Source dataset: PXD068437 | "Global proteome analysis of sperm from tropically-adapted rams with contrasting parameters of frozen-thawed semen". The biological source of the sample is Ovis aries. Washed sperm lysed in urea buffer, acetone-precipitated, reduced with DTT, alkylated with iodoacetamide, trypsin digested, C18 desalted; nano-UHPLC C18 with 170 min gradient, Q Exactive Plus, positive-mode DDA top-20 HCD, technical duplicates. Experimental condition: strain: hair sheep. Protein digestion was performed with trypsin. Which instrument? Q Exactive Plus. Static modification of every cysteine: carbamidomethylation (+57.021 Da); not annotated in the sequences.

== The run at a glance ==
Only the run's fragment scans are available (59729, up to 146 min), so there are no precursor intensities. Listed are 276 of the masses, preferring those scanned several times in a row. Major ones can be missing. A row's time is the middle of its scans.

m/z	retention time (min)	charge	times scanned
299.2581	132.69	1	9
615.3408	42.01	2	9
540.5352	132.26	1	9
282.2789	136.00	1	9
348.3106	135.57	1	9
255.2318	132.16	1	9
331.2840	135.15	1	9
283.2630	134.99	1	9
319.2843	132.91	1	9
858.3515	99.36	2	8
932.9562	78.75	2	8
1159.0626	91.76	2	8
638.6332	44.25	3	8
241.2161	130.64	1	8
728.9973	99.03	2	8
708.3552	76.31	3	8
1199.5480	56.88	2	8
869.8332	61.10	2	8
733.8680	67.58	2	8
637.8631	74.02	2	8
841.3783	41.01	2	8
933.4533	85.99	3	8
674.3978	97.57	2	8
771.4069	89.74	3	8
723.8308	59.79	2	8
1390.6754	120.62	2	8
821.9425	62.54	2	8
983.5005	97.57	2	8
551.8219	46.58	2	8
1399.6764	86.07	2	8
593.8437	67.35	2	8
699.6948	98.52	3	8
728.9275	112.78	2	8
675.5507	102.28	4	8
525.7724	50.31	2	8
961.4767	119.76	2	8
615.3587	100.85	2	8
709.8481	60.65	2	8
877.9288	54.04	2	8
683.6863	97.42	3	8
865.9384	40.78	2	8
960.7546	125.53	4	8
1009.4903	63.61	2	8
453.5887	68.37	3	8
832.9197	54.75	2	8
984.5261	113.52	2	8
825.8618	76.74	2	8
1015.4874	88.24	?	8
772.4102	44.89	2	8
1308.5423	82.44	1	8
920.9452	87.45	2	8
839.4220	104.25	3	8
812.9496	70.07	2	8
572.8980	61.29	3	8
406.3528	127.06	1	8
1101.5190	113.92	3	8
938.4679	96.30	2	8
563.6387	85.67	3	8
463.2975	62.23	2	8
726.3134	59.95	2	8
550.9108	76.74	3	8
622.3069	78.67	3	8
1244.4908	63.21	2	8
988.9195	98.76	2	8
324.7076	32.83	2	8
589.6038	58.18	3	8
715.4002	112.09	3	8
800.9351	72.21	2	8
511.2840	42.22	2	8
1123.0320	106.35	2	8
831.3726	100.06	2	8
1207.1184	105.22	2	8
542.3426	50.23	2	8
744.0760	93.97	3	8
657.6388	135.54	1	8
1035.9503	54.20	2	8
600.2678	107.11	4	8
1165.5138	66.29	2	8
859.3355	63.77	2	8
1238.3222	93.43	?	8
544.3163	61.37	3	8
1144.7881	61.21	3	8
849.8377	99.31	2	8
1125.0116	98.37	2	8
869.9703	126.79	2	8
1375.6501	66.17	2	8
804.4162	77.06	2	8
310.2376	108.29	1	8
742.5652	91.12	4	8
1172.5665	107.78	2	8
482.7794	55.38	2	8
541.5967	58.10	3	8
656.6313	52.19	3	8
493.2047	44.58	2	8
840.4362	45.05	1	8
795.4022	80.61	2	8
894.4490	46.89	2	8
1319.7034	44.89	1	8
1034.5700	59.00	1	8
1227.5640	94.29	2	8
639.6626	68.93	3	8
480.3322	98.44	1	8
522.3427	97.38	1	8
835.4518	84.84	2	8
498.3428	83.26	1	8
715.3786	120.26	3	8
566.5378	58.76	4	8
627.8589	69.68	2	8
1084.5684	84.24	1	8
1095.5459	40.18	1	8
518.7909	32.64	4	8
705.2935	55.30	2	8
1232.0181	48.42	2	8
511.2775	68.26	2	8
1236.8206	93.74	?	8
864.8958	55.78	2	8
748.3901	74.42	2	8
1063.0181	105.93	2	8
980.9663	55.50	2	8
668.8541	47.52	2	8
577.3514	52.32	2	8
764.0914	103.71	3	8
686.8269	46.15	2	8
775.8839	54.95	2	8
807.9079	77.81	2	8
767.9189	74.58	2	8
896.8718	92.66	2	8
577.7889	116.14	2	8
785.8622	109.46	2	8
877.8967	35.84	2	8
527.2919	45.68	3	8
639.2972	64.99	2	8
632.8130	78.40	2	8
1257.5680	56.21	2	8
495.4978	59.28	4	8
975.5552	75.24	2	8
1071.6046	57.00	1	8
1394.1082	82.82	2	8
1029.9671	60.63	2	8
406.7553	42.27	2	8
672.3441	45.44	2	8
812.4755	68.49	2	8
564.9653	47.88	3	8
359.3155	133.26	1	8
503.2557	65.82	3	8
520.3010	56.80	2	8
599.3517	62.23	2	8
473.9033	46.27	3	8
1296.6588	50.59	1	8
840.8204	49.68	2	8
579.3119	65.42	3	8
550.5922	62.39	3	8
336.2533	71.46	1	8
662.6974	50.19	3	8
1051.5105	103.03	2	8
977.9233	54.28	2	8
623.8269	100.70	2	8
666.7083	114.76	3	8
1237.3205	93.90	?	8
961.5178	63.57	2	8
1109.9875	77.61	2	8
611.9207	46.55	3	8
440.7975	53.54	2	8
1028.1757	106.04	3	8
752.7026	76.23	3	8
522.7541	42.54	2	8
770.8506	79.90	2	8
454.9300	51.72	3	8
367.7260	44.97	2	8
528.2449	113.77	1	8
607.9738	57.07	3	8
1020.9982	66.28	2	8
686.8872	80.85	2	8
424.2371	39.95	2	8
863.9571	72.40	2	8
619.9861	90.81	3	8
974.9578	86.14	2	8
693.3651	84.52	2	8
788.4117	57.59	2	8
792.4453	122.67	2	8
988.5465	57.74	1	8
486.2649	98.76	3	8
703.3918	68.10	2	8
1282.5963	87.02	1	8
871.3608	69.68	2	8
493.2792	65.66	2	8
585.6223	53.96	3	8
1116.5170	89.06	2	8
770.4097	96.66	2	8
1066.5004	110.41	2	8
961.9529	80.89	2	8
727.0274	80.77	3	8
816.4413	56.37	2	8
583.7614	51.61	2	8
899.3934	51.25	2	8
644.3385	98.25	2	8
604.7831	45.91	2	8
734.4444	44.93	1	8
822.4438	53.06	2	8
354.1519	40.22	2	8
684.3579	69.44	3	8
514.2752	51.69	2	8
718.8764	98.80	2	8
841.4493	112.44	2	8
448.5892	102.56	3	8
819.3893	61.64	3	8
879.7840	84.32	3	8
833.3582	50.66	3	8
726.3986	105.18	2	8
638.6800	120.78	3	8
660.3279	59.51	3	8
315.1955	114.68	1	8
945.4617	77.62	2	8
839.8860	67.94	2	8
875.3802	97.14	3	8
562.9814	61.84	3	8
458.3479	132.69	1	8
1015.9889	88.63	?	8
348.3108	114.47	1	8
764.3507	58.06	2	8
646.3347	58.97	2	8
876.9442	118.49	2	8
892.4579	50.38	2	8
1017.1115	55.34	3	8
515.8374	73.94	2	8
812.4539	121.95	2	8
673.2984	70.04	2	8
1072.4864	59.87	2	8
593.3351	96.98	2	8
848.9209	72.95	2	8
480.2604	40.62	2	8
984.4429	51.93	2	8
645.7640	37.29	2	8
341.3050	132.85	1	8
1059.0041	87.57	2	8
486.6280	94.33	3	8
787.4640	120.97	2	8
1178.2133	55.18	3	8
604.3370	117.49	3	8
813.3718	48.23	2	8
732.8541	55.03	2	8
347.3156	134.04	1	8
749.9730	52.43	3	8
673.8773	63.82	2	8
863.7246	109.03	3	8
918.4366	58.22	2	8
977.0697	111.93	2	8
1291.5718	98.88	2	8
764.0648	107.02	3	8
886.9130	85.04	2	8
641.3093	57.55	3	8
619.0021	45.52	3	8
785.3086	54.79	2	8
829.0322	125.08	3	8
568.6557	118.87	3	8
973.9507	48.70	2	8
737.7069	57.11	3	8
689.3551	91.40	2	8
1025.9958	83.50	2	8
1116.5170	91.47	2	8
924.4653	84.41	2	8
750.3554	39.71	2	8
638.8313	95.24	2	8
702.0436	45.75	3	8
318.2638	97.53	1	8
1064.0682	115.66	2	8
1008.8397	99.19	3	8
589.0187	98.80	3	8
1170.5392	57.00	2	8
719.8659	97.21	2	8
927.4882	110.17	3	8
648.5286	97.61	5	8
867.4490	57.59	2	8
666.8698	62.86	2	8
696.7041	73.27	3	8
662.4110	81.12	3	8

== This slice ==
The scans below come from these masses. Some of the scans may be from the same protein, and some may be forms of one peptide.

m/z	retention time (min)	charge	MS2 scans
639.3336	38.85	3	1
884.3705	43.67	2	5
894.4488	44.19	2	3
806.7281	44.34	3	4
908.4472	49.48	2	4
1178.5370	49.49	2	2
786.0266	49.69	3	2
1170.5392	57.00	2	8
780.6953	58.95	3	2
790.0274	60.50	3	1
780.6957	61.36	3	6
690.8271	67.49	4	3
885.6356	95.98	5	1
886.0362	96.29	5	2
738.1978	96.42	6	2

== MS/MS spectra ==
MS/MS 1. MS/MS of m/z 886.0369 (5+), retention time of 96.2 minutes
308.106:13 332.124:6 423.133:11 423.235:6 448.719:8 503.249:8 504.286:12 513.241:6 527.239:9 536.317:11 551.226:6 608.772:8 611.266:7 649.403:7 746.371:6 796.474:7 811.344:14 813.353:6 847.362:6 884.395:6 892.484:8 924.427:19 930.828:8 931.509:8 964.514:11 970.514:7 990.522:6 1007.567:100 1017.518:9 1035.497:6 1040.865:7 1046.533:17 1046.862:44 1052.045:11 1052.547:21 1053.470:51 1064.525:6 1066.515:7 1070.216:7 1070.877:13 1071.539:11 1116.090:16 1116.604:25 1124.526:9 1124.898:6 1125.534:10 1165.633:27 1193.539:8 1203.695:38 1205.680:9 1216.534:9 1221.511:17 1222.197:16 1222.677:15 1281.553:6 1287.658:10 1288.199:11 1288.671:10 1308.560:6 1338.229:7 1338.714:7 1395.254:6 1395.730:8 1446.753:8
Fragment annotation: 423.24 = y3; 536.32 = y4; 649.40 = y5; 796.47 = y6; 1007.57 = y8; 504.29 = y8++; 1203.70 = y10; 970.51 = y16++; 1052.05 = y17++; 1116.09 = y18++; 1165.63 = y19++; 1338.23 = y22++; 892.48 = y22+++; 1395.25 = y23++; 1017.52 = y25+++; 1046.53 = y26+++; 1070.22 = y27+++; 308.11 = b2; 423.13 = b3; 551.23 = b4; 811.34 = b6; 924.43 = b7; 1053.47 = b8; 527.24 = b8++; 1216.53 = b9; 608.77 = b9++; 503.25 = PYLE internal; 1046.86 = y26+++ iso1; 1052.55 = y17++ iso1
Plausible peptides:
1. FCDKPYLEYASCTNTMIVKYTRMPNHPVPNFLLTFR via the M+2 peak: probable

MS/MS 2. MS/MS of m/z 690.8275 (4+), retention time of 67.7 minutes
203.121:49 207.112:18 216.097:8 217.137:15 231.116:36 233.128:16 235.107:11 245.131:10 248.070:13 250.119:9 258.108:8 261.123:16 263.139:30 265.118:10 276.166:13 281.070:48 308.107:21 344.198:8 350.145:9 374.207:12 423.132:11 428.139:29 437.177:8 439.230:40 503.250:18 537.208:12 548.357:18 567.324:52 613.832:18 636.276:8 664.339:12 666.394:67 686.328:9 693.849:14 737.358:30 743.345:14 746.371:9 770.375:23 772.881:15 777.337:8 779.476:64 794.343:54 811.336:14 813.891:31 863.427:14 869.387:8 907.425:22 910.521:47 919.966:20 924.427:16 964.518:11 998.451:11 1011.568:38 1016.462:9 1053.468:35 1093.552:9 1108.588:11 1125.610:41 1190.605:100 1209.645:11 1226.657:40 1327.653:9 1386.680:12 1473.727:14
Fragment annotation: 276.17 = y2; 439.23 = y3; 567.32 = y4; 666.39 = y5; 779.48 = y6; 910.52 = y7; 1011.57 = y8; 1125.61 = y9; 1226.66 = y10; 613.83 = y10++; 1386.68 = y11; 693.85 = y11++; 1473.73 = y12; 737.36 = y12++; 772.88 = y13++; 308.11 = b2; 423.13 = b3; 811.34 = b6; 924.43 = b7; 1053.47 = b8; 1108.59 = y9-NH3; 1209.65 = y10-NH3; 686.33 = parent-H2O++++; 207.11 = YA-CO internal; 216.10 = TN internal; 217.14 = MI-CO internal; 233.13 = PY-CO internal; 235.11 = YA internal; 245.13 = MI internal; 248.07 = SC internal; 261.12 = PY internal; 265.12 = YT internal; 344.20 = MIV internal; 374.21 = PYL internal; 503.25 = PYLE internal
Plausible peptides:
1. FCDKPYLEYASCTNTMIVKYTR: confident

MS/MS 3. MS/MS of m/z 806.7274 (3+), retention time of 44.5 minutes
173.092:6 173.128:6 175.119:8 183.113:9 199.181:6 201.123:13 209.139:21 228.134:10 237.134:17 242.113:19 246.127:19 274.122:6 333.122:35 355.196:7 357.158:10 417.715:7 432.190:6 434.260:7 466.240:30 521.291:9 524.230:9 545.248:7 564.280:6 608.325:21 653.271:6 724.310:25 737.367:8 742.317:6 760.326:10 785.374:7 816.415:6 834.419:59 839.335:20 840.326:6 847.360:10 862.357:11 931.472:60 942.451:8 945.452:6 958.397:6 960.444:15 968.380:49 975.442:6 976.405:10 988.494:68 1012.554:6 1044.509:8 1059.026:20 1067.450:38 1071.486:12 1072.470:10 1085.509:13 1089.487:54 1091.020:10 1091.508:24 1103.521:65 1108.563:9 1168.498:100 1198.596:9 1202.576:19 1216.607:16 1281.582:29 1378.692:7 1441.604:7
Fragment annotation: 434.26 = y4; 521.29 = y5; 608.33 = y6; 737.37 = y7; 834.42 = y8; 417.72 = y8++; 931.47 = y9; 466.24 = y9++; 988.49 = y10; 1103.52 = y11; 1216.61 = y12; 228.13 = b2; 760.33 = b6; 847.36 = b7; 960.44 = b8; 1089.49 = b9; 545.25 = b9++; 1202.58 = b10; 816.42 = y8-H2O; 1085.51 = y11-H2O; 1198.60 = y12-H2O; 742.32 = b6-H2O; 1071.49 = b9-H2O; 1072.47 = b9-NH3; 173.13 = SL-CO internal; 183.11 = SL-H2O internal; 201.12 = SL internal
Plausible peptides:
1. LNCDKESLEIIDGPPESSSSLK: confident

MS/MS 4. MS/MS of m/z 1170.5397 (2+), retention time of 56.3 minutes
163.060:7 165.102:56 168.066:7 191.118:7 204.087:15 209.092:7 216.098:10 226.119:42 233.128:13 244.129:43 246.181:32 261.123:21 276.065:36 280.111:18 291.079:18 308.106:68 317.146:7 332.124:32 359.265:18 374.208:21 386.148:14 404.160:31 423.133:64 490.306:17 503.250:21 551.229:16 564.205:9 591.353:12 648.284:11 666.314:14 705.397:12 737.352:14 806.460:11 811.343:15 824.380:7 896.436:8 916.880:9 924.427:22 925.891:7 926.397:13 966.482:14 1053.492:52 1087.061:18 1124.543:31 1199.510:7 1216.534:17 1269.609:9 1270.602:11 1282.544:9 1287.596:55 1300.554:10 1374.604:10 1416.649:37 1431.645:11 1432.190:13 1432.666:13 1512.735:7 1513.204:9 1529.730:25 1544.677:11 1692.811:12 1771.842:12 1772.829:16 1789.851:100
Against scan 2, this peptide measures about 420.22 Da lighter. Shared peaks include that scan's b2, b3, b6 and b7. Moved by the same mass: scan 2's y5 to 246.18 (y2 here), y6 to 359.27 (y3 here), y7 to 490.31 (y4 here), y8 to 591.35 (y5 here), y9 to 705.40 (y6 here).
Fragment annotation: 246.18 = y2; 359.27 = y3; 490.31 = y4; 591.35 = y5; 705.40 = y6; 966.48 = y8; 1124.54 = y10; 1416.65 = y12; 1529.73 = y13; 1692.81 = y14; 1789.85 = y15; 308.11 = b2; 423.13 = b3; 551.23 = b4; 648.28 = b5; 811.34 = b6; 924.43 = b7; 1216.53 = b9; 1374.60 = b11; 925.89 = b15++; 1771.84 = y15-H2O; 1772.83 = y15-NH3; 1199.51 = b9-NH3; 916.88 = b15-H2O++; 280.11 = a2; 896.44 = a7; 216.10 = TN internal; 233.13 = PY-CO internal; 244.13 = DK internal; 261.12 = PY internal; 276.07 = CD internal; 317.15 = TNT internal; 374.21 = PYL internal; 404.16 = CDK internal; 503.25 = PYLE internal; 666.31 = PYLEY internal; 737.35 = PYLEYA internal; 926.40 = b15++ iso1
Plausible peptides:
1. FCDKPYLEYASCTNTMIVK: confident

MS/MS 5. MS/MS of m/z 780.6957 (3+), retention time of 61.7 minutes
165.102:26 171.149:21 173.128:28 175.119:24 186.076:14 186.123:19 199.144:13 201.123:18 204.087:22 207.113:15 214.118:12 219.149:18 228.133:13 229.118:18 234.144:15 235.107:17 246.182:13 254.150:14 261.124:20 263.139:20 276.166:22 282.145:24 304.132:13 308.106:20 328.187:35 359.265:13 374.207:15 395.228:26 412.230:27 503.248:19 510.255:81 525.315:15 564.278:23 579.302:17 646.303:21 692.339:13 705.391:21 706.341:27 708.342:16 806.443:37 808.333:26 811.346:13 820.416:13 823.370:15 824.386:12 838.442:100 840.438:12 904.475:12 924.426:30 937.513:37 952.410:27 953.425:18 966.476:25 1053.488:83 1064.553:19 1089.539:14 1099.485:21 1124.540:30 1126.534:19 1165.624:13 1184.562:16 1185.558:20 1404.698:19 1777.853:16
The same neutral mass as scan 4, in a different charge state, but 5 min later. The peaks in common include scan 4's b2, b6, b7, y2, y3, y6, y8 and y10.
Fragment annotation: 246.18 = y2; 359.27 = y3; 705.39 = y6; 806.44 = y7; 966.48 = y8; 1124.54 = y10; 308.11 = b2; 811.35 = b6; 924.43 = b7
Plausible peptides:
1. FCDKPYLEYASCTNTMIVK: confident

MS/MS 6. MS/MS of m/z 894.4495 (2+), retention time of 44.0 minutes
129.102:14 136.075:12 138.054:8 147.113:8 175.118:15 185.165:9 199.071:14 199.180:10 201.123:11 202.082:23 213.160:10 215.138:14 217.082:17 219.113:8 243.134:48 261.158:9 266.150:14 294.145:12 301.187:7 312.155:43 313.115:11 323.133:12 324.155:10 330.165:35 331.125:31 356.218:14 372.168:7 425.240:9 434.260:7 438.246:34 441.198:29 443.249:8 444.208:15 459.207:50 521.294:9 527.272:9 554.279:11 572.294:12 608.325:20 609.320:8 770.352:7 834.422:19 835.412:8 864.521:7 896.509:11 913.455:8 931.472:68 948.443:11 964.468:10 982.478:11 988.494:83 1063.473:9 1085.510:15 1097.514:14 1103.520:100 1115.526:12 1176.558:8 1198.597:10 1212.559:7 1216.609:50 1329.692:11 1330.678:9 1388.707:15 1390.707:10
Relative to scan 3, the neutral mass is about 630.28 Da lighter. Recurring here: that scan's y4, y5, y6, y8, y9, y10, y11 and y12. Shifted by that mass: scan 3's b7 to 217.08 (b2 here), b8 to 330.17 (b3 here), b9 to 459.21 (b4 here), b10 to 572.29 (b5 here).
Fragment annotation: 147.11 = y1; 434.26 = y4; 521.29 = y5; 608.33 = y6; 834.42 = y8; 931.47 = y9; 988.49 = y10; 1103.52 = y11; 1216.61 = y12; 1329.69 = y13; 217.08 = b2; 330.17 = b3; 459.21 = b4; 572.29 = b5; 129.10 = y1-H2O; 913.46 = y9-H2O; 1085.51 = y11-H2O; 1198.60 = y12-H2O; 199.07 = b2-H2O; 312.16 = b3-H2O; 441.20 = b4-H2O; 554.28 = b5-H2O; 201.12 = SL internal; 215.14 = LE-CO internal; 243.13 = LE internal; 324.16 = PPE internal; 356.22 = LEI internal; 443.25 = SLEI internal
Plausible peptides:
1. ESLEIIDGPPESSSSLK: confident

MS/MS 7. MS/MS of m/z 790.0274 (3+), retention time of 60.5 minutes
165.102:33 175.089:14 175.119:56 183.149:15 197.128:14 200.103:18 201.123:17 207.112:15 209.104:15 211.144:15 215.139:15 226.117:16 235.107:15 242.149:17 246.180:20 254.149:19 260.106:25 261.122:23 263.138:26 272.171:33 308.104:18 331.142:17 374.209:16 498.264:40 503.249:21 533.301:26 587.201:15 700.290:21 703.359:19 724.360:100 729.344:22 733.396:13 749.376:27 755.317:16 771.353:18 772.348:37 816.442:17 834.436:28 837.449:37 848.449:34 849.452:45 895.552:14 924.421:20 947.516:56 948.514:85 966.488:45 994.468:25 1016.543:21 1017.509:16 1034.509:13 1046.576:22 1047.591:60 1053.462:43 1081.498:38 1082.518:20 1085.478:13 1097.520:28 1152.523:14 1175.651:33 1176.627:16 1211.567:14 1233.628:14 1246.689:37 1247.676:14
Fragment annotation: 246.18 = y2; 733.40 = y6; 834.44 = y7; 994.47 = y8; 1081.50 = y9; 1152.52 = y10; 308.10 = b2; 924.42 = b7; 1053.46 = b8
Plausible peptides:
1. FCDKPYLEYASCTNT[+27.9949]MIVK: unlikely

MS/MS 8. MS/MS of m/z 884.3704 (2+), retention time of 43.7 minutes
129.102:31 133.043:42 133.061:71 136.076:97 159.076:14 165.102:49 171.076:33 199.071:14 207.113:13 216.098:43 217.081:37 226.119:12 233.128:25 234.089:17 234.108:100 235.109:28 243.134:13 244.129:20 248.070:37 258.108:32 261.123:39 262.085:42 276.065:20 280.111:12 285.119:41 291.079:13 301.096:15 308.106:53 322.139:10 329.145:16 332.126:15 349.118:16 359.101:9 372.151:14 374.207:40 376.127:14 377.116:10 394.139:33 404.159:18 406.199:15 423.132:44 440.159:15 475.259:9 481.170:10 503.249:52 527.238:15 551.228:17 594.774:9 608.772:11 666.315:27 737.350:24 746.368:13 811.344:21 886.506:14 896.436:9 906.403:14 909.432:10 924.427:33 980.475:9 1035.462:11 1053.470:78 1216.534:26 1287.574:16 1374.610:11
Compared with scan 4, this peptide measures about 572.34 Da lighter. Shared peaks include that scan's b2, b3, b4, b6, b7, b9 and b11. Shifted by that mass: scan 4's y6 to 133.06 (y1 here), y8 to 394.14 (y3 here).
Fragment annotation: 133.06 = y1; 234.11 = y2; 394.14 = y3; 481.17 = y4; 308.11 = b2; 423.13 = b3; 551.23 = b4; 811.34 = b6; 924.43 = b7; 1053.47 = b8; 527.24 = b8++; 1216.53 = b9; 608.77 = b9++; 1287.57 = b10; 1374.61 = b11; 216.10 = y2-H2O; 217.08 = y2-NH3; 376.13 = y3-H2O; 377.12 = y3-NH3; 1035.46 = b8-H2O; 280.11 = a2; 896.44 = a7; 159.08 = AS internal; 207.11 = YA-CO internal; 233.13 = PY-CO internal; 234.09 = CT-CO internal; 235.11 = YA internal; 243.13 = LE internal; 244.13 = DK internal; 248.07 = SC internal; 261.12 = PY internal; 262.09 = CT internal; 276.07 = CD internal; 322.14 = YAS internal; 349.12 = SCT internal; 374.21 = PYL internal; 404.16 = CDK internal; 406.20 = YLE internal; 503.25 = PYLE internal; 666.32 = PYLEY internal; 737.35 = PYLEYA internal; 133.04 = Imm-C(cam); 136.08 = Imm-Y
Plausible peptides:
1. FCDKPYLEYASCTN: confident

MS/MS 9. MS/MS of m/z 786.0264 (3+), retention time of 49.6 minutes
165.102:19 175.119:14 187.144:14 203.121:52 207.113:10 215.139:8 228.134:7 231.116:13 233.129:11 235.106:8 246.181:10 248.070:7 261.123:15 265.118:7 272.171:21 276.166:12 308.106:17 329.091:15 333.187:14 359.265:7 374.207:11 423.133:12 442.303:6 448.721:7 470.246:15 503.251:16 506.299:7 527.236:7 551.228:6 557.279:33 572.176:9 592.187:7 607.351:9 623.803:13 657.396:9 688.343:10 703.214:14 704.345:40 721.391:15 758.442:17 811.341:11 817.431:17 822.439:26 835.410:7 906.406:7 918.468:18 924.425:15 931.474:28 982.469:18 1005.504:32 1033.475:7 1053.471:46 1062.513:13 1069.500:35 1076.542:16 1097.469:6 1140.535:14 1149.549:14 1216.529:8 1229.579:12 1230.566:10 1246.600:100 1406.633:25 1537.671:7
Compared with scan 5, the neutral mass is about 15.99 Da heavier. The peaks in common include that scan's b2, b6, b7, y2 and y3. Shifted by that mass: that scan's y6 to 721.39, y7 to 822.44, y8 to 982.47, y10 to 1140.54.
Fragment annotation: 246.18 = y2; 359.27 = y3; 506.30 = y4; 607.35 = y5; 721.39 = y6; 822.44 = y7; 982.47 = y8; 1069.50 = y9; 1140.54 = y10; 308.11 = b2; 423.13 = b3; 551.23 = b4; 811.34 = b6; 924.43 = b7; 1053.47 = b8; 527.24 = b8++; 1216.53 = b9; 442.30 = y4-CH4SO; 657.40 = y6-CH4SO; 758.44 = y7-CH4SO; 918.47 = y8-CH4SO; 1005.50 = y9-CH4SO; 1076.54 = y10-CH4SO; 374.21 = PYL internal; 503.25 = PYLE internal
Plausible peptides:
1. FCDKPYLEYASCTNTM[+15.9949]IVK: confident

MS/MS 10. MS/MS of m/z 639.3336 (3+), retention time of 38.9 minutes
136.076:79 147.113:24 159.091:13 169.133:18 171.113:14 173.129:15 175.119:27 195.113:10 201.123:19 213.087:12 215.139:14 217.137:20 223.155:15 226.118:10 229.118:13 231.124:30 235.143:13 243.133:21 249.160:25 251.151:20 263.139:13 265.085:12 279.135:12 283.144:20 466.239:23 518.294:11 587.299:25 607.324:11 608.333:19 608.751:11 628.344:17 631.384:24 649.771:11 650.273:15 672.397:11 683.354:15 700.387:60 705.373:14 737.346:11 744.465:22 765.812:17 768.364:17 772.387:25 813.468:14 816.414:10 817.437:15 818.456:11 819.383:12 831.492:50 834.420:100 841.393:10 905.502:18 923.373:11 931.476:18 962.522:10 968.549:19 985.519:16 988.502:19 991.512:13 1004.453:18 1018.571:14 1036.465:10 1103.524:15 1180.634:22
Relative to scan 6, this peptide measures about 128.09 Da heavier. Shared peaks include that scan's y1, y6, y8, y9, y10 and y11. Moved by the same mass: scan 6's b4 to 587.30 (b5 here), b5 to 700.39 (b6 here).
Fragment annotation: 147.11 = y1; 608.33 = y6; 834.42 = y8; 931.48 = y9; 466.24 = y9++; 988.50 = y10; 1103.52 = y11; 587.30 = b5; 700.39 = b6; 813.47 = b7; 985.52 = b9; 816.41 = y8-H2O; 683.35 = b6-NH3
Plausible peptides:
1. KESLEIIDGPPESSSSLK: probable

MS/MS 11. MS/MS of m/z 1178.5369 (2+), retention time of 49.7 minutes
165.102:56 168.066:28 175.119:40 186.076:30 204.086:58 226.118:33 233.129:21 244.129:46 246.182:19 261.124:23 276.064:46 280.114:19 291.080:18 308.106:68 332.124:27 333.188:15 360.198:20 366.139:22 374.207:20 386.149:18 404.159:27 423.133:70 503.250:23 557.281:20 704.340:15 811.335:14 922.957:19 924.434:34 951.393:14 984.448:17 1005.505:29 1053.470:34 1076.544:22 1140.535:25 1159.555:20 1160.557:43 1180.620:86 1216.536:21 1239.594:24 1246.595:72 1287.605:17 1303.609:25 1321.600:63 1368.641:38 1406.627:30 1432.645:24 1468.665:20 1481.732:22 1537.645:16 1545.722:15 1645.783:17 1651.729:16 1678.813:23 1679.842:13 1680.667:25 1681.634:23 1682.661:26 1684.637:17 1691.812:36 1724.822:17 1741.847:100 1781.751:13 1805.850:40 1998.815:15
Same neutral mass as scan 9, in a different charge state and at about the same time. Shared peaks include scan 9's b2, b3, b6, b7, b8, b9, y2 and y10.
Fragment annotation: 246.18 = y2; 1140.54 = y10; 1303.61 = y11; 1432.65 = y12; 1545.72 = y13; 1805.85 = y15; 308.11 = b2; 423.13 = b3; 811.34 = b6; 924.43 = b7; 1053.47 = b8; 1216.54 = b9; 1005.51 = y9-CH4SO; 1076.54 = y10-CH4SO; 1368.64 = y12-CH4SO; 1481.73 = y13-CH4SO; 1741.85 = y15-CH4SO; 280.11 = a2; 360.20 = M[+15.9949]IV internal; 374.21 = PYL internal; 404.16 = CDK internal; 503.25 = PYLE internal
Plausible peptides:
1. FCDKPYLEYASCTNTM[+15.9949]IVK: probable

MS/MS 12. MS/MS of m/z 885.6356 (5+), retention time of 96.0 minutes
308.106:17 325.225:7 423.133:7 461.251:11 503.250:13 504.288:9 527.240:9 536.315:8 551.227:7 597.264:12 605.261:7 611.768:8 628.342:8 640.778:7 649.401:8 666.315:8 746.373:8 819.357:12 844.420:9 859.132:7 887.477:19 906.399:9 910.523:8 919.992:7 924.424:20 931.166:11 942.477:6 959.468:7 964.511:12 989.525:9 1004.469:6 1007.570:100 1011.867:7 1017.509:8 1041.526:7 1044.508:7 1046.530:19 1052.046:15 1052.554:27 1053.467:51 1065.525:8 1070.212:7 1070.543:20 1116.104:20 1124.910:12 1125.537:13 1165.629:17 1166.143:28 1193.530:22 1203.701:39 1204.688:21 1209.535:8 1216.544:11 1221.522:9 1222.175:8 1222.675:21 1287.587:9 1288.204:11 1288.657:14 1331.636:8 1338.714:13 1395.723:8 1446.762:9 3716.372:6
Compared with scan 2, the neutral mass is about 1663.86 Da heavier. Shared peaks include that scan's b2, b3, b7 and b8.
Fragment annotation: 536.32 = y4; 649.40 = y5; 910.52 = y7; 1007.57 = y8; 504.29 = y8++; 1203.70 = y10; 919.99 = y15++; 1052.05 = y17++; 1116.10 = y18++; 1165.63 = y19++; 1222.18 = y20++; 1017.51 = y25+++; 1046.53 = y26+++; 1070.21 = y27+++; 308.11 = b2; 423.13 = b3; 551.23 = b4; 924.42 = b7; 1053.47 = b8; 527.24 = b8++; 1216.54 = b9; 1287.59 = b10; 503.25 = PYLE internal; 666.32 = PYLEY internal; 1052.55 = y17++ iso1; 1070.54 = y27+++ iso1; 1222.68 = y20++ iso1
Plausible peptides:
1. FCDKPYLEYASCTNTMIVKYTRMPNHPVPNFLLTFR: confident

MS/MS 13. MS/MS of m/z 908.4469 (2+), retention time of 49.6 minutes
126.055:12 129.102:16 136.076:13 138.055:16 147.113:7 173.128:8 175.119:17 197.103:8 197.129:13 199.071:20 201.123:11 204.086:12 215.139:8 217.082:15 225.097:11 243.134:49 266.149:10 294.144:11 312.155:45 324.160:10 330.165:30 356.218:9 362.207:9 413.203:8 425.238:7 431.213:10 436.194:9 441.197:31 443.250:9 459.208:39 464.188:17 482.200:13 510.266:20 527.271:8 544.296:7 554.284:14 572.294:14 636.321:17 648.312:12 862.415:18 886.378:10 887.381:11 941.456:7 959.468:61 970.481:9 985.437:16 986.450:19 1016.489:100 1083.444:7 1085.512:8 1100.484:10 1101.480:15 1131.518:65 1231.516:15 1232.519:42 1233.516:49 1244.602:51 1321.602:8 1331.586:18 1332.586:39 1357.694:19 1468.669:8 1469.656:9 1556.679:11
Fragment annotation: 147.11 = y1; 636.32 = y6; 862.42 = y8; 959.47 = y9; 1016.49 = y10; 1131.52 = y11; 1244.60 = y12; 1357.69 = y13; 217.08 = b2; 330.17 = b3; 459.21 = b4; 572.29 = b5; 1469.66 = b14; 129.10 = y1-H2O; 941.46 = y9-H2O; 199.07 = b2-H2O; 312.16 = b3-H2O; 441.20 = b4-H2O; 554.28 = b5-H2O; 431.21 = a4; 544.30 = a5; 173.13 = SL-CO internal; 201.12 = SL internal; 215.14 = LE-CO internal; 243.13 = LE internal; 356.22 = LEI internal; 443.25 = SLEI internal
Plausible peptides:
1. ESLEIIDGPPES[+27.9949]SSSLK: unlikely
2. ESLEIIDGPPESS[+27.9949]SSLK: unlikely
3. ESLEIIDGPPESSS[+27.9949]SLK: unlikely
4. ESLEIIDGPPESSSS[+27.9949]LK: unlikely

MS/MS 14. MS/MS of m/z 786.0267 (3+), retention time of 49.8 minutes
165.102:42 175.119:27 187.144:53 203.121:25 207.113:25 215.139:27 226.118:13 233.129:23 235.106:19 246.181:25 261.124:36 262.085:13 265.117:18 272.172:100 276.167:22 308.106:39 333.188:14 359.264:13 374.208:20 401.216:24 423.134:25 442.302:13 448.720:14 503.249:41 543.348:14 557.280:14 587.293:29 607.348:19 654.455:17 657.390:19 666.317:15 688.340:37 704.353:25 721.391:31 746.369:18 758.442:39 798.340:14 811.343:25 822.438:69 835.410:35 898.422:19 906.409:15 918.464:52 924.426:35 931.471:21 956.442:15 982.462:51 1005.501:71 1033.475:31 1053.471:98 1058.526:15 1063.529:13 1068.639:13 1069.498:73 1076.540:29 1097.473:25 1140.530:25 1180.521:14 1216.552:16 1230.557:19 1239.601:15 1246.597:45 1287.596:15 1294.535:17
Same precursor as scan 9 and at about the same time. Shared peaks include that scan's y2, y3, y5, y6, y7, y8, y9 and y10.
Fragment annotation: 246.18 = y2; 359.26 = y3; 607.35 = y5; 721.39 = y6; 822.44 = y7; 982.46 = y8; 1069.50 = y9; 1140.53 = y10; 308.11 = b2; 423.13 = b3; 811.34 = b6; 924.43 = b7; 1053.47 = b8; 442.30 = y4-CH4SO; 543.35 = y5-CH4SO; 657.39 = y6-CH4SO; 758.44 = y7-CH4SO; 1005.50 = y9-CH4SO; 1076.54 = y10-CH4SO; 1239.60 = y11-CH4SO; 906.41 = b7-H2O; 374.21 = PYL internal; 503.25 = PYLE internal; 666.32 = PYLEY internal
Plausible peptides:
1. FCDKPYLEYASCTNTM[+15.9949]IVK: confident

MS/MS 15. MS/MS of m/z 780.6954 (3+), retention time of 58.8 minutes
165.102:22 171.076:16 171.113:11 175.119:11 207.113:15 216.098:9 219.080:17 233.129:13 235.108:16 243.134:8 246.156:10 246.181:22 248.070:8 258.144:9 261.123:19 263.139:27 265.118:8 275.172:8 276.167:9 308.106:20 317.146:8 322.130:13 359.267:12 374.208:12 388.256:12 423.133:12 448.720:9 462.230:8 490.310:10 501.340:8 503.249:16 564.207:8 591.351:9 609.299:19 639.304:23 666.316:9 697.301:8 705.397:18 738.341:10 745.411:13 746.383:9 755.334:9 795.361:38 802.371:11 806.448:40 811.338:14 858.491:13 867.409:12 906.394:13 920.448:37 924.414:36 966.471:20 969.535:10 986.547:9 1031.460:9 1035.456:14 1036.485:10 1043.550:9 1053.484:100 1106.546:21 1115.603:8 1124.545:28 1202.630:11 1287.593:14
The same neutral mass as scan 4, in a different charge state, but 3 min later. Shared peaks include scan 4's b7, y2, y3, y4, y5, y6, y8 and y10.
Fragment annotation: 246.18 = y2; 359.27 = y3; 490.31 = y4; 591.35 = y5; 705.40 = y6; 806.45 = y7; 966.47 = y8; 1124.55 = y10; 308.11 = b2; 423.13 = b3; 811.34 = b6; 924.41 = b7; 1053.48 = b8; 1287.59 = b10; 1036.49 = y9-NH3; 1106.55 = y10-H2O; 1035.46 = b8-H2O; 317.15 = TNT internal; 374.21 = PYL internal; 503.25 = PYLE internal; 666.32 = PYLEY internal
Plausible peptides:
1. FCDKPYLEYASCTNTMIVK: confident

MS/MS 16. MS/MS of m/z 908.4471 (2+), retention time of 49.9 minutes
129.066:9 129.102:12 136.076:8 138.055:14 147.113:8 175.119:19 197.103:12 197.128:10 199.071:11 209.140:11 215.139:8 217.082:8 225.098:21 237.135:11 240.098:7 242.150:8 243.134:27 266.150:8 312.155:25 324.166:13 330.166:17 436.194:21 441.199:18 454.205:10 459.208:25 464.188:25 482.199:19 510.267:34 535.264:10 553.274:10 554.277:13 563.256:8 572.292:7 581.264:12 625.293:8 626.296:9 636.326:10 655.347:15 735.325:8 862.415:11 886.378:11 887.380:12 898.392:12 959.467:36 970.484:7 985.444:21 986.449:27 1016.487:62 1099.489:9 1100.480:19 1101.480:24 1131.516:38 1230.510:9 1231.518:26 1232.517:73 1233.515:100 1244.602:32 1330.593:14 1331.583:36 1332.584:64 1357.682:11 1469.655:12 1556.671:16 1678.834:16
Fragment annotation: 147.11 = y1; 862.42 = y8; 959.47 = y9; 1016.49 = y10; 1131.52 = y11; 1244.60 = y12; 1357.68 = y13; 217.08 = b2; 330.17 = b3; 459.21 = b4; 572.29 = b5; 1469.66 = b14; 129.10 = y1-H2O; 199.07 = b2-H2O; 312.16 = b3-H2O; 441.20 = b4-H2O; 554.28 = b5-H2O
Plausible peptides:
1. ESLEIIDGPPESS[+27.9949]SSLK: unlikely
2. ESLEIIDGPPES[+27.9949]SSSLK: unlikely
3. ESLEIIDGPPESSS[+27.9949]SLK: unlikely
4. ESLEIIDGPPESSSS[+27.9949]LK: unlikely

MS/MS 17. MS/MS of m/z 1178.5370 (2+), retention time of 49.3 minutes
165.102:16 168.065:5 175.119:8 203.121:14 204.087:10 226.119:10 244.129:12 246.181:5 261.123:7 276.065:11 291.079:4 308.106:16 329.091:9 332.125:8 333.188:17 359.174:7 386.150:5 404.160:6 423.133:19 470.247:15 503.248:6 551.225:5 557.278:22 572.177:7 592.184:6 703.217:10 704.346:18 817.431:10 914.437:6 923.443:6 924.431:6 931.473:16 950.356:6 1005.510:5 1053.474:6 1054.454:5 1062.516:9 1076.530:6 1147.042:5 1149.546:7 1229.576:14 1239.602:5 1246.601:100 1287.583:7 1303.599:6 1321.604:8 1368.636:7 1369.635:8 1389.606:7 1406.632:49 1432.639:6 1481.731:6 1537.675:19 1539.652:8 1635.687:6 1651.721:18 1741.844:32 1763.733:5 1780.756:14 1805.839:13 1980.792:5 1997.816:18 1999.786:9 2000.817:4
The same precursor as scan 11 and at about the same time. The peaks in common include scan 11's b2, b3, b7, b8, y2, y11, y12 and y15.
Fragment annotation: 246.18 = y2; 1303.60 = y11; 1432.64 = y12; 1805.84 = y15; 308.11 = b2; 423.13 = b3; 551.23 = b4; 924.43 = b7; 1053.47 = b8; 1287.58 = b10; 1635.69 = b13; 1997.82 = b16; 1005.51 = y9-CH4SO; 1239.60 = y11-CH4SO; 1481.73 = y13-CH4SO; 1741.84 = y15-CH4SO; 1980.79 = b16-NH3
Plausible peptides:
1. FCDKPYLEYASCTNTM[+15.9949]IVK: confident

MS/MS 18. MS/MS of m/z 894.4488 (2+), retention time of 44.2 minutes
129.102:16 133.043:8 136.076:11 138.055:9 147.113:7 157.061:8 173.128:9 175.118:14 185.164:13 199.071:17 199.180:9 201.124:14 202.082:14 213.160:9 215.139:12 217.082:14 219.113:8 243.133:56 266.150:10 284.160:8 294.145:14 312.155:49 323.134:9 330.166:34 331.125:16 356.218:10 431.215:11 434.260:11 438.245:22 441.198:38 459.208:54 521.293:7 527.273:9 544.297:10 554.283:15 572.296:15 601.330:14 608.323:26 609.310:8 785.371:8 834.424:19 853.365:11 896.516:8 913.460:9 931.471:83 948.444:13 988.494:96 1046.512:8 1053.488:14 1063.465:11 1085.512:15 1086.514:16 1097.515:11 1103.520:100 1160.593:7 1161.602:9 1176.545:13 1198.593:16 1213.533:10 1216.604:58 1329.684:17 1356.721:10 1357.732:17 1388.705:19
The same precursor as scan 6 and at about the same time. Shared peaks include that scan's y5, y6, y8, y9, y10, y11, y12 and y13.
Fragment annotation: 147.11 = y1; 434.26 = y4; 521.29 = y5; 608.32 = y6; 834.42 = y8; 931.47 = y9; 988.49 = y10; 1103.52 = y11; 1216.60 = y12; 1329.68 = y13; 217.08 = b2; 330.17 = b3; 459.21 = b4; 572.30 = b5; 129.10 = y1-H2O; 913.46 = y9-H2O; 1085.51 = y11-H2O; 1198.59 = y12-H2O; 199.07 = b2-H2O; 312.16 = b3-H2O; 441.20 = b4-H2O; 554.28 = b5-H2O; 431.22 = a4; 544.30 = a5; 173.13 = SL-CO internal; 201.12 = SL internal; 215.14 = LE-CO internal; 243.13 = LE internal; 356.22 = LEI internal; 1086.51 = y11-H2O iso1
Plausible peptides:
1. ESLEIIDGPPESSSSLK: confident

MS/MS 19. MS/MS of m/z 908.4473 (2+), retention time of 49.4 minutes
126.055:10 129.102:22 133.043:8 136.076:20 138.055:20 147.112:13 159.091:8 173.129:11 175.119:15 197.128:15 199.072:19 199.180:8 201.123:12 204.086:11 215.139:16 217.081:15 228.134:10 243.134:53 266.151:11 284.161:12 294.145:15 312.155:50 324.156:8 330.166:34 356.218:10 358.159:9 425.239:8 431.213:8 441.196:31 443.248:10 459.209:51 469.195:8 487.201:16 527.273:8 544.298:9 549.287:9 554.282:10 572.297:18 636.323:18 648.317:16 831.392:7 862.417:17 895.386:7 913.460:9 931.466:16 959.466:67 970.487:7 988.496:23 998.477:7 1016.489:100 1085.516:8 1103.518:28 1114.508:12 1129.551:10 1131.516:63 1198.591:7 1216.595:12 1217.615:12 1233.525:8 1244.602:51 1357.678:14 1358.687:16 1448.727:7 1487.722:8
Fragment annotation: 147.11 = y1; 549.29 = y5; 636.32 = y6; 862.42 = y8; 959.47 = y9; 1016.49 = y10; 1131.52 = y11; 1244.60 = y12; 1357.68 = y13; 217.08 = b2; 330.17 = b3; 459.21 = b4; 572.30 = b5; 129.10 = y1-H2O; 998.48 = y10-H2O; 199.07 = b2-H2O; 312.16 = b3-H2O; 441.20 = b4-H2O; 554.28 = b5-H2O; 431.21 = a4; 544.30 = a5; 173.13 = SL-CO internal; 201.12 = SL internal; 215.14 = LE-CO internal; 243.13 = LE internal; 324.16 = PPE internal; 356.22 = LEI internal; 443.25 = SLEI internal; 1358.69 = y13 iso1
Plausible peptides:
1. ESLEIIDGPPESSS[+27.9949]SLK: unlikely
2. ESLEIIDGPPESS[+27.9949]SSLK: unlikely
3. ESLEIIDGPPESSSS[+27.9949]LK: unlikely

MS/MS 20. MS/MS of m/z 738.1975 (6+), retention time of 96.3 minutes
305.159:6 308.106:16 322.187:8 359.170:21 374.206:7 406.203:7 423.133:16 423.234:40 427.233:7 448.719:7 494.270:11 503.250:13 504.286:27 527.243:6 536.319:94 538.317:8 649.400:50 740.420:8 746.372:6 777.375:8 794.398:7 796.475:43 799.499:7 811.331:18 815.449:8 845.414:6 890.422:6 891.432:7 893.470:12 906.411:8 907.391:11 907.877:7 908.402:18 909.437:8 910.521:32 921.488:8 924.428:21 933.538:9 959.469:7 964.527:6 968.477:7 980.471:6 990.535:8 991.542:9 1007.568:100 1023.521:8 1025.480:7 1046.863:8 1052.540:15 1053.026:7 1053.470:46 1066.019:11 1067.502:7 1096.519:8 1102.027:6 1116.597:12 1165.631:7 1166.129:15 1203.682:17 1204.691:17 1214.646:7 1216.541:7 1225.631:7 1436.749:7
The same neutral mass as scan 12, in a different charge state and at about the same time. The peaks in common include that scan's b9, y4, y5, y7, y8, y8++, y10 and y19++.
Fragment annotation: 322.19 = y2; 423.23 = y3; 536.32 = y4; 649.40 = y5; 796.48 = y6; 910.52 = y7; 1007.57 = y8; 504.29 = y8++; 1203.68 = y10; 1165.63 = y19++; 308.11 = b2; 423.13 = b3; 924.43 = b7; 1053.47 = b8; 527.24 = b8++; 1216.54 = b9; 305.16 = y2-NH3; 406.20 = y3-NH3; 990.54 = y8-NH3; 1436.75 = y24-H2O++; 906.41 = b7-H2O; 907.39 = b7-NH3; 1025.48 = a8; 359.17 = PNF internal; 374.21 = PYL internal; 503.25 = PYLE internal; 991.54 = y8-NH3 iso1; 1166.13 = y19++ iso1; 1204.69 = y10 iso1
Plausible peptides:
1. FCDKPYLEYASCTNTMIVKYTRMPNHPVPNFLLTFR: probable

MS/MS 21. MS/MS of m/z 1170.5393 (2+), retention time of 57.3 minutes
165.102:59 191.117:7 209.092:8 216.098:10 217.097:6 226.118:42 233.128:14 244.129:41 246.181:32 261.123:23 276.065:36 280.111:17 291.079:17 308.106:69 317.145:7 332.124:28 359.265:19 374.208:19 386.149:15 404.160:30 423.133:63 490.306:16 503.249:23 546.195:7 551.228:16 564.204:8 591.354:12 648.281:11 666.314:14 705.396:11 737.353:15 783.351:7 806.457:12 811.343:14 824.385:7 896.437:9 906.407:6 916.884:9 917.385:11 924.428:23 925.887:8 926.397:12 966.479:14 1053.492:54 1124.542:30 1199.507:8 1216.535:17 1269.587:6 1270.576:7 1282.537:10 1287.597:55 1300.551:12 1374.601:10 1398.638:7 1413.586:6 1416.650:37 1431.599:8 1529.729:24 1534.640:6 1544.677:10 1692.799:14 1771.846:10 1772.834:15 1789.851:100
Same neutral mass as scan 15, in a different charge state, but 2 min earlier. The peaks in common include that scan's b7, y2, y3, y4, y5, y6, y8 and y10.
Fragment annotation: 246.18 = y2; 359.27 = y3; 490.31 = y4; 591.35 = y5; 705.40 = y6; 966.48 = y8; 1124.54 = y10; 1416.65 = y12; 1529.73 = y13; 1692.80 = y14; 1789.85 = y15; 308.11 = b2; 423.13 = b3; 551.23 = b4; 648.28 = b5; 811.34 = b6; 924.43 = b7; 1216.54 = b9; 1374.60 = b11; 1534.64 = b12; 925.89 = b15++; 1269.59 = y11-H2O; 1270.58 = y11-NH3; 1398.64 = y12-H2O; 1771.85 = y15-H2O; 1772.83 = y15-NH3; 1199.51 = b9-NH3; 916.88 = b15-H2O++; 917.39 = b15-NH3++; 280.11 = a2; 783.35 = a6; 896.44 = a7; 216.10 = TN internal; 233.13 = PY-CO internal; 244.13 = DK internal; 261.12 = PY internal; 276.07 = CD internal; 317.15 = TNT internal; 374.21 = PYL internal; 404.16 = CDK internal; 503.25 = PYLE internal; 666.31 = PYLEY internal; 737.35 = PYLEYA internal; 926.40 = b15++ iso1
Plausible peptides:
1. FCDKPYLEYASCTNTMIVK: confident

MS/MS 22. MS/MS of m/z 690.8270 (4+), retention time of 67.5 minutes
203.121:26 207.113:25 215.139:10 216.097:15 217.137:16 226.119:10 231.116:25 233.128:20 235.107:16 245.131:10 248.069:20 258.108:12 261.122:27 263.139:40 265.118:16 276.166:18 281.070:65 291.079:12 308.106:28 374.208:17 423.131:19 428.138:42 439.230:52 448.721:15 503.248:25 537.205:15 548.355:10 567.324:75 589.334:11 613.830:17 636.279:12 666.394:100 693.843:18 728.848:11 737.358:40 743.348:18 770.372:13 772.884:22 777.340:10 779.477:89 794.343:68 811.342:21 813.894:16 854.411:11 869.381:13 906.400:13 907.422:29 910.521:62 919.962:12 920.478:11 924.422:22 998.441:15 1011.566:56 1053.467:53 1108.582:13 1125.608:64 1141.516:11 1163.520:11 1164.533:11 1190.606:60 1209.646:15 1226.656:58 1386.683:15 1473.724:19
Same precursor as scan 2 and at about the same time. Shared peaks include that scan's y9, y10, y10++, y11, y11++, y12, y12++ and y13++.
Fragment annotation: 276.17 = y2; 439.23 = y3; 567.32 = y4; 666.39 = y5; 779.48 = y6; 910.52 = y7; 1011.57 = y8; 1125.61 = y9; 1226.66 = y10; 613.83 = y10++; 1386.68 = y11; 693.84 = y11++; 1473.72 = y12; 737.36 = y12++; 772.88 = y13++; 854.41 = y14++; 308.11 = b2; 423.13 = b3; 811.34 = b6; 924.42 = b7; 1053.47 = b8; 1108.58 = y9-NH3; 728.85 = y12-NH3++; 207.11 = YA-CO internal; 216.10 = TN internal; 217.14 = MI-CO internal; 233.13 = PY-CO internal; 235.11 = YA internal; 245.13 = MI internal; 248.07 = SC internal; 261.12 = PY internal; 265.12 = YT internal; 374.21 = PYL internal; 503.25 = PYLE internal
Plausible peptides:
1. FCDKPYLEYASCTNTMIVKYTR: confident

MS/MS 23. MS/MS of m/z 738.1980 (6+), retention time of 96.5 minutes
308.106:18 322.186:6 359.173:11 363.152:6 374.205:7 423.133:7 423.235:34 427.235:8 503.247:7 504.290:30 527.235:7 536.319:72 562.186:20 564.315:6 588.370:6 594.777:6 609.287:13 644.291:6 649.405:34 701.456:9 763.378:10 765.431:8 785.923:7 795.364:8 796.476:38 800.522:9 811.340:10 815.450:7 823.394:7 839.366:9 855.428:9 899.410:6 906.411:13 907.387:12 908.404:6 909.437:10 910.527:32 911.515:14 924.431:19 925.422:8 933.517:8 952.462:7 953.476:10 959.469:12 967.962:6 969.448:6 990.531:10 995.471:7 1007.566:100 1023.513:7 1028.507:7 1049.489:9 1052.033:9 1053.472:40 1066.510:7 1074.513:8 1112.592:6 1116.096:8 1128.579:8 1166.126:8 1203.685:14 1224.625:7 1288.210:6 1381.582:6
Same neutral mass as scan 12, in a different charge state. The peaks in common include scan 12's y4, y5, y7, y8, y8++, y10, y17++ and y18++.
Fragment annotation: 322.19 = y2; 423.24 = y3; 536.32 = y4; 649.41 = y5; 796.48 = y6; 910.53 = y7; 1007.57 = y8; 504.29 = y8++; 1203.69 = y10; 1052.03 = y17++; 1116.10 = y18++; 308.11 = b2; 423.13 = b3; 811.34 = b6; 924.43 = b7; 1053.47 = b8; 527.24 = b8++; 644.29 = b10++; 1074.51 = b26+++; 990.53 = y8-NH3; 906.41 = b7-H2O; 907.39 = b7-NH3; 359.17 = PNF internal; 374.21 = PYL internal; 503.25 = PYLE internal
Plausible peptides:
1. FCDKPYLEYASCTNTMIVKYTRMPNHPVPNFLLTFR: probable

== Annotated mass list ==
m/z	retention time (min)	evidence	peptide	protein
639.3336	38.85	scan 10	KESLEIIDGPPESSSSLK	CUB domain-containing protein (A0A836CSK9)
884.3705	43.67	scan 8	FCDKPYLEYASCTN	CUB domain-containing protein (A0A836CSK9)
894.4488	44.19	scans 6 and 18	ESLEIIDGPPESSSSLK	CUB domain-containing protein (A0A836CSK9)
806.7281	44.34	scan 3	LNCDKESLEIIDGPPESSSSLK	CUB domain-containing protein (A0A836CSK9)
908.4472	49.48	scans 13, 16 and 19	ESLEIIDGPPESSS[+27.9949]SLK (site uncertain)	CUB domain-containing protein (A0A836CSK9)
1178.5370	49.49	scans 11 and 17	FCDKPYLEYASCTNTM[+15.9949]IVK	CUB domain-containing protein (A0A836CSK9)
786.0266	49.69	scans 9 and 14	FCDKPYLEYASCTNTM[+15.9949]IVK	CUB domain-containing protein (A0A836CSK9)
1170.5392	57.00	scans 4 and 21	FCDKPYLEYASCTNTMIVK	CUB domain-containing protein (A0A836CSK9)
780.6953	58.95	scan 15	FCDKPYLEYASCTNTMIVK	CUB domain-containing protein (A0A836CSK9)
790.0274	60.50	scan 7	FCDKPYLEYASCTNT[+27.9949]MIVK (only a guess)	CUB domain-containing protein (A0A836CSK9), if the peptide is right
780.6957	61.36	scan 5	FCDKPYLEYASCTNTMIVK	CUB domain-containing protein (A0A836CSK9)
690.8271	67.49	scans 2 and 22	FCDKPYLEYASCTNTMIVKYTR	CUB domain-containing protein (A0A836CSK9)
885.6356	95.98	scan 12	FCDKPYLEYASCTNTMIVKYTRMPNHPVPNFLLTFR	CUB domain-containing protein (A0A836CSK9)
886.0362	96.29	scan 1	FCDKPYLEYASCTNTMIVKYTRMPNHPVPNFLLTFR via the M+2 peak	CUB domain-containing protein (A0A836CSK9)
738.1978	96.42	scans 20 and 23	FCDKPYLEYASCTNTMIVKYTRMPNHPVPNFLLTFR	CUB domain-containing protein (A0A836CSK9)

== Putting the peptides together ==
- Scans 1, 2, 3, 4, 5, 6, 8, 9, 10, 11, 12, 13, 14, 15, 16, 17, 18, 19, 20, 21, 22 and 23: 7 peptides of CUB domain-containing protein (JEQ12_011725, A0A836CSK9). These scans cover residues 192-249 of its 252 residues. Scan 7 may belong here too.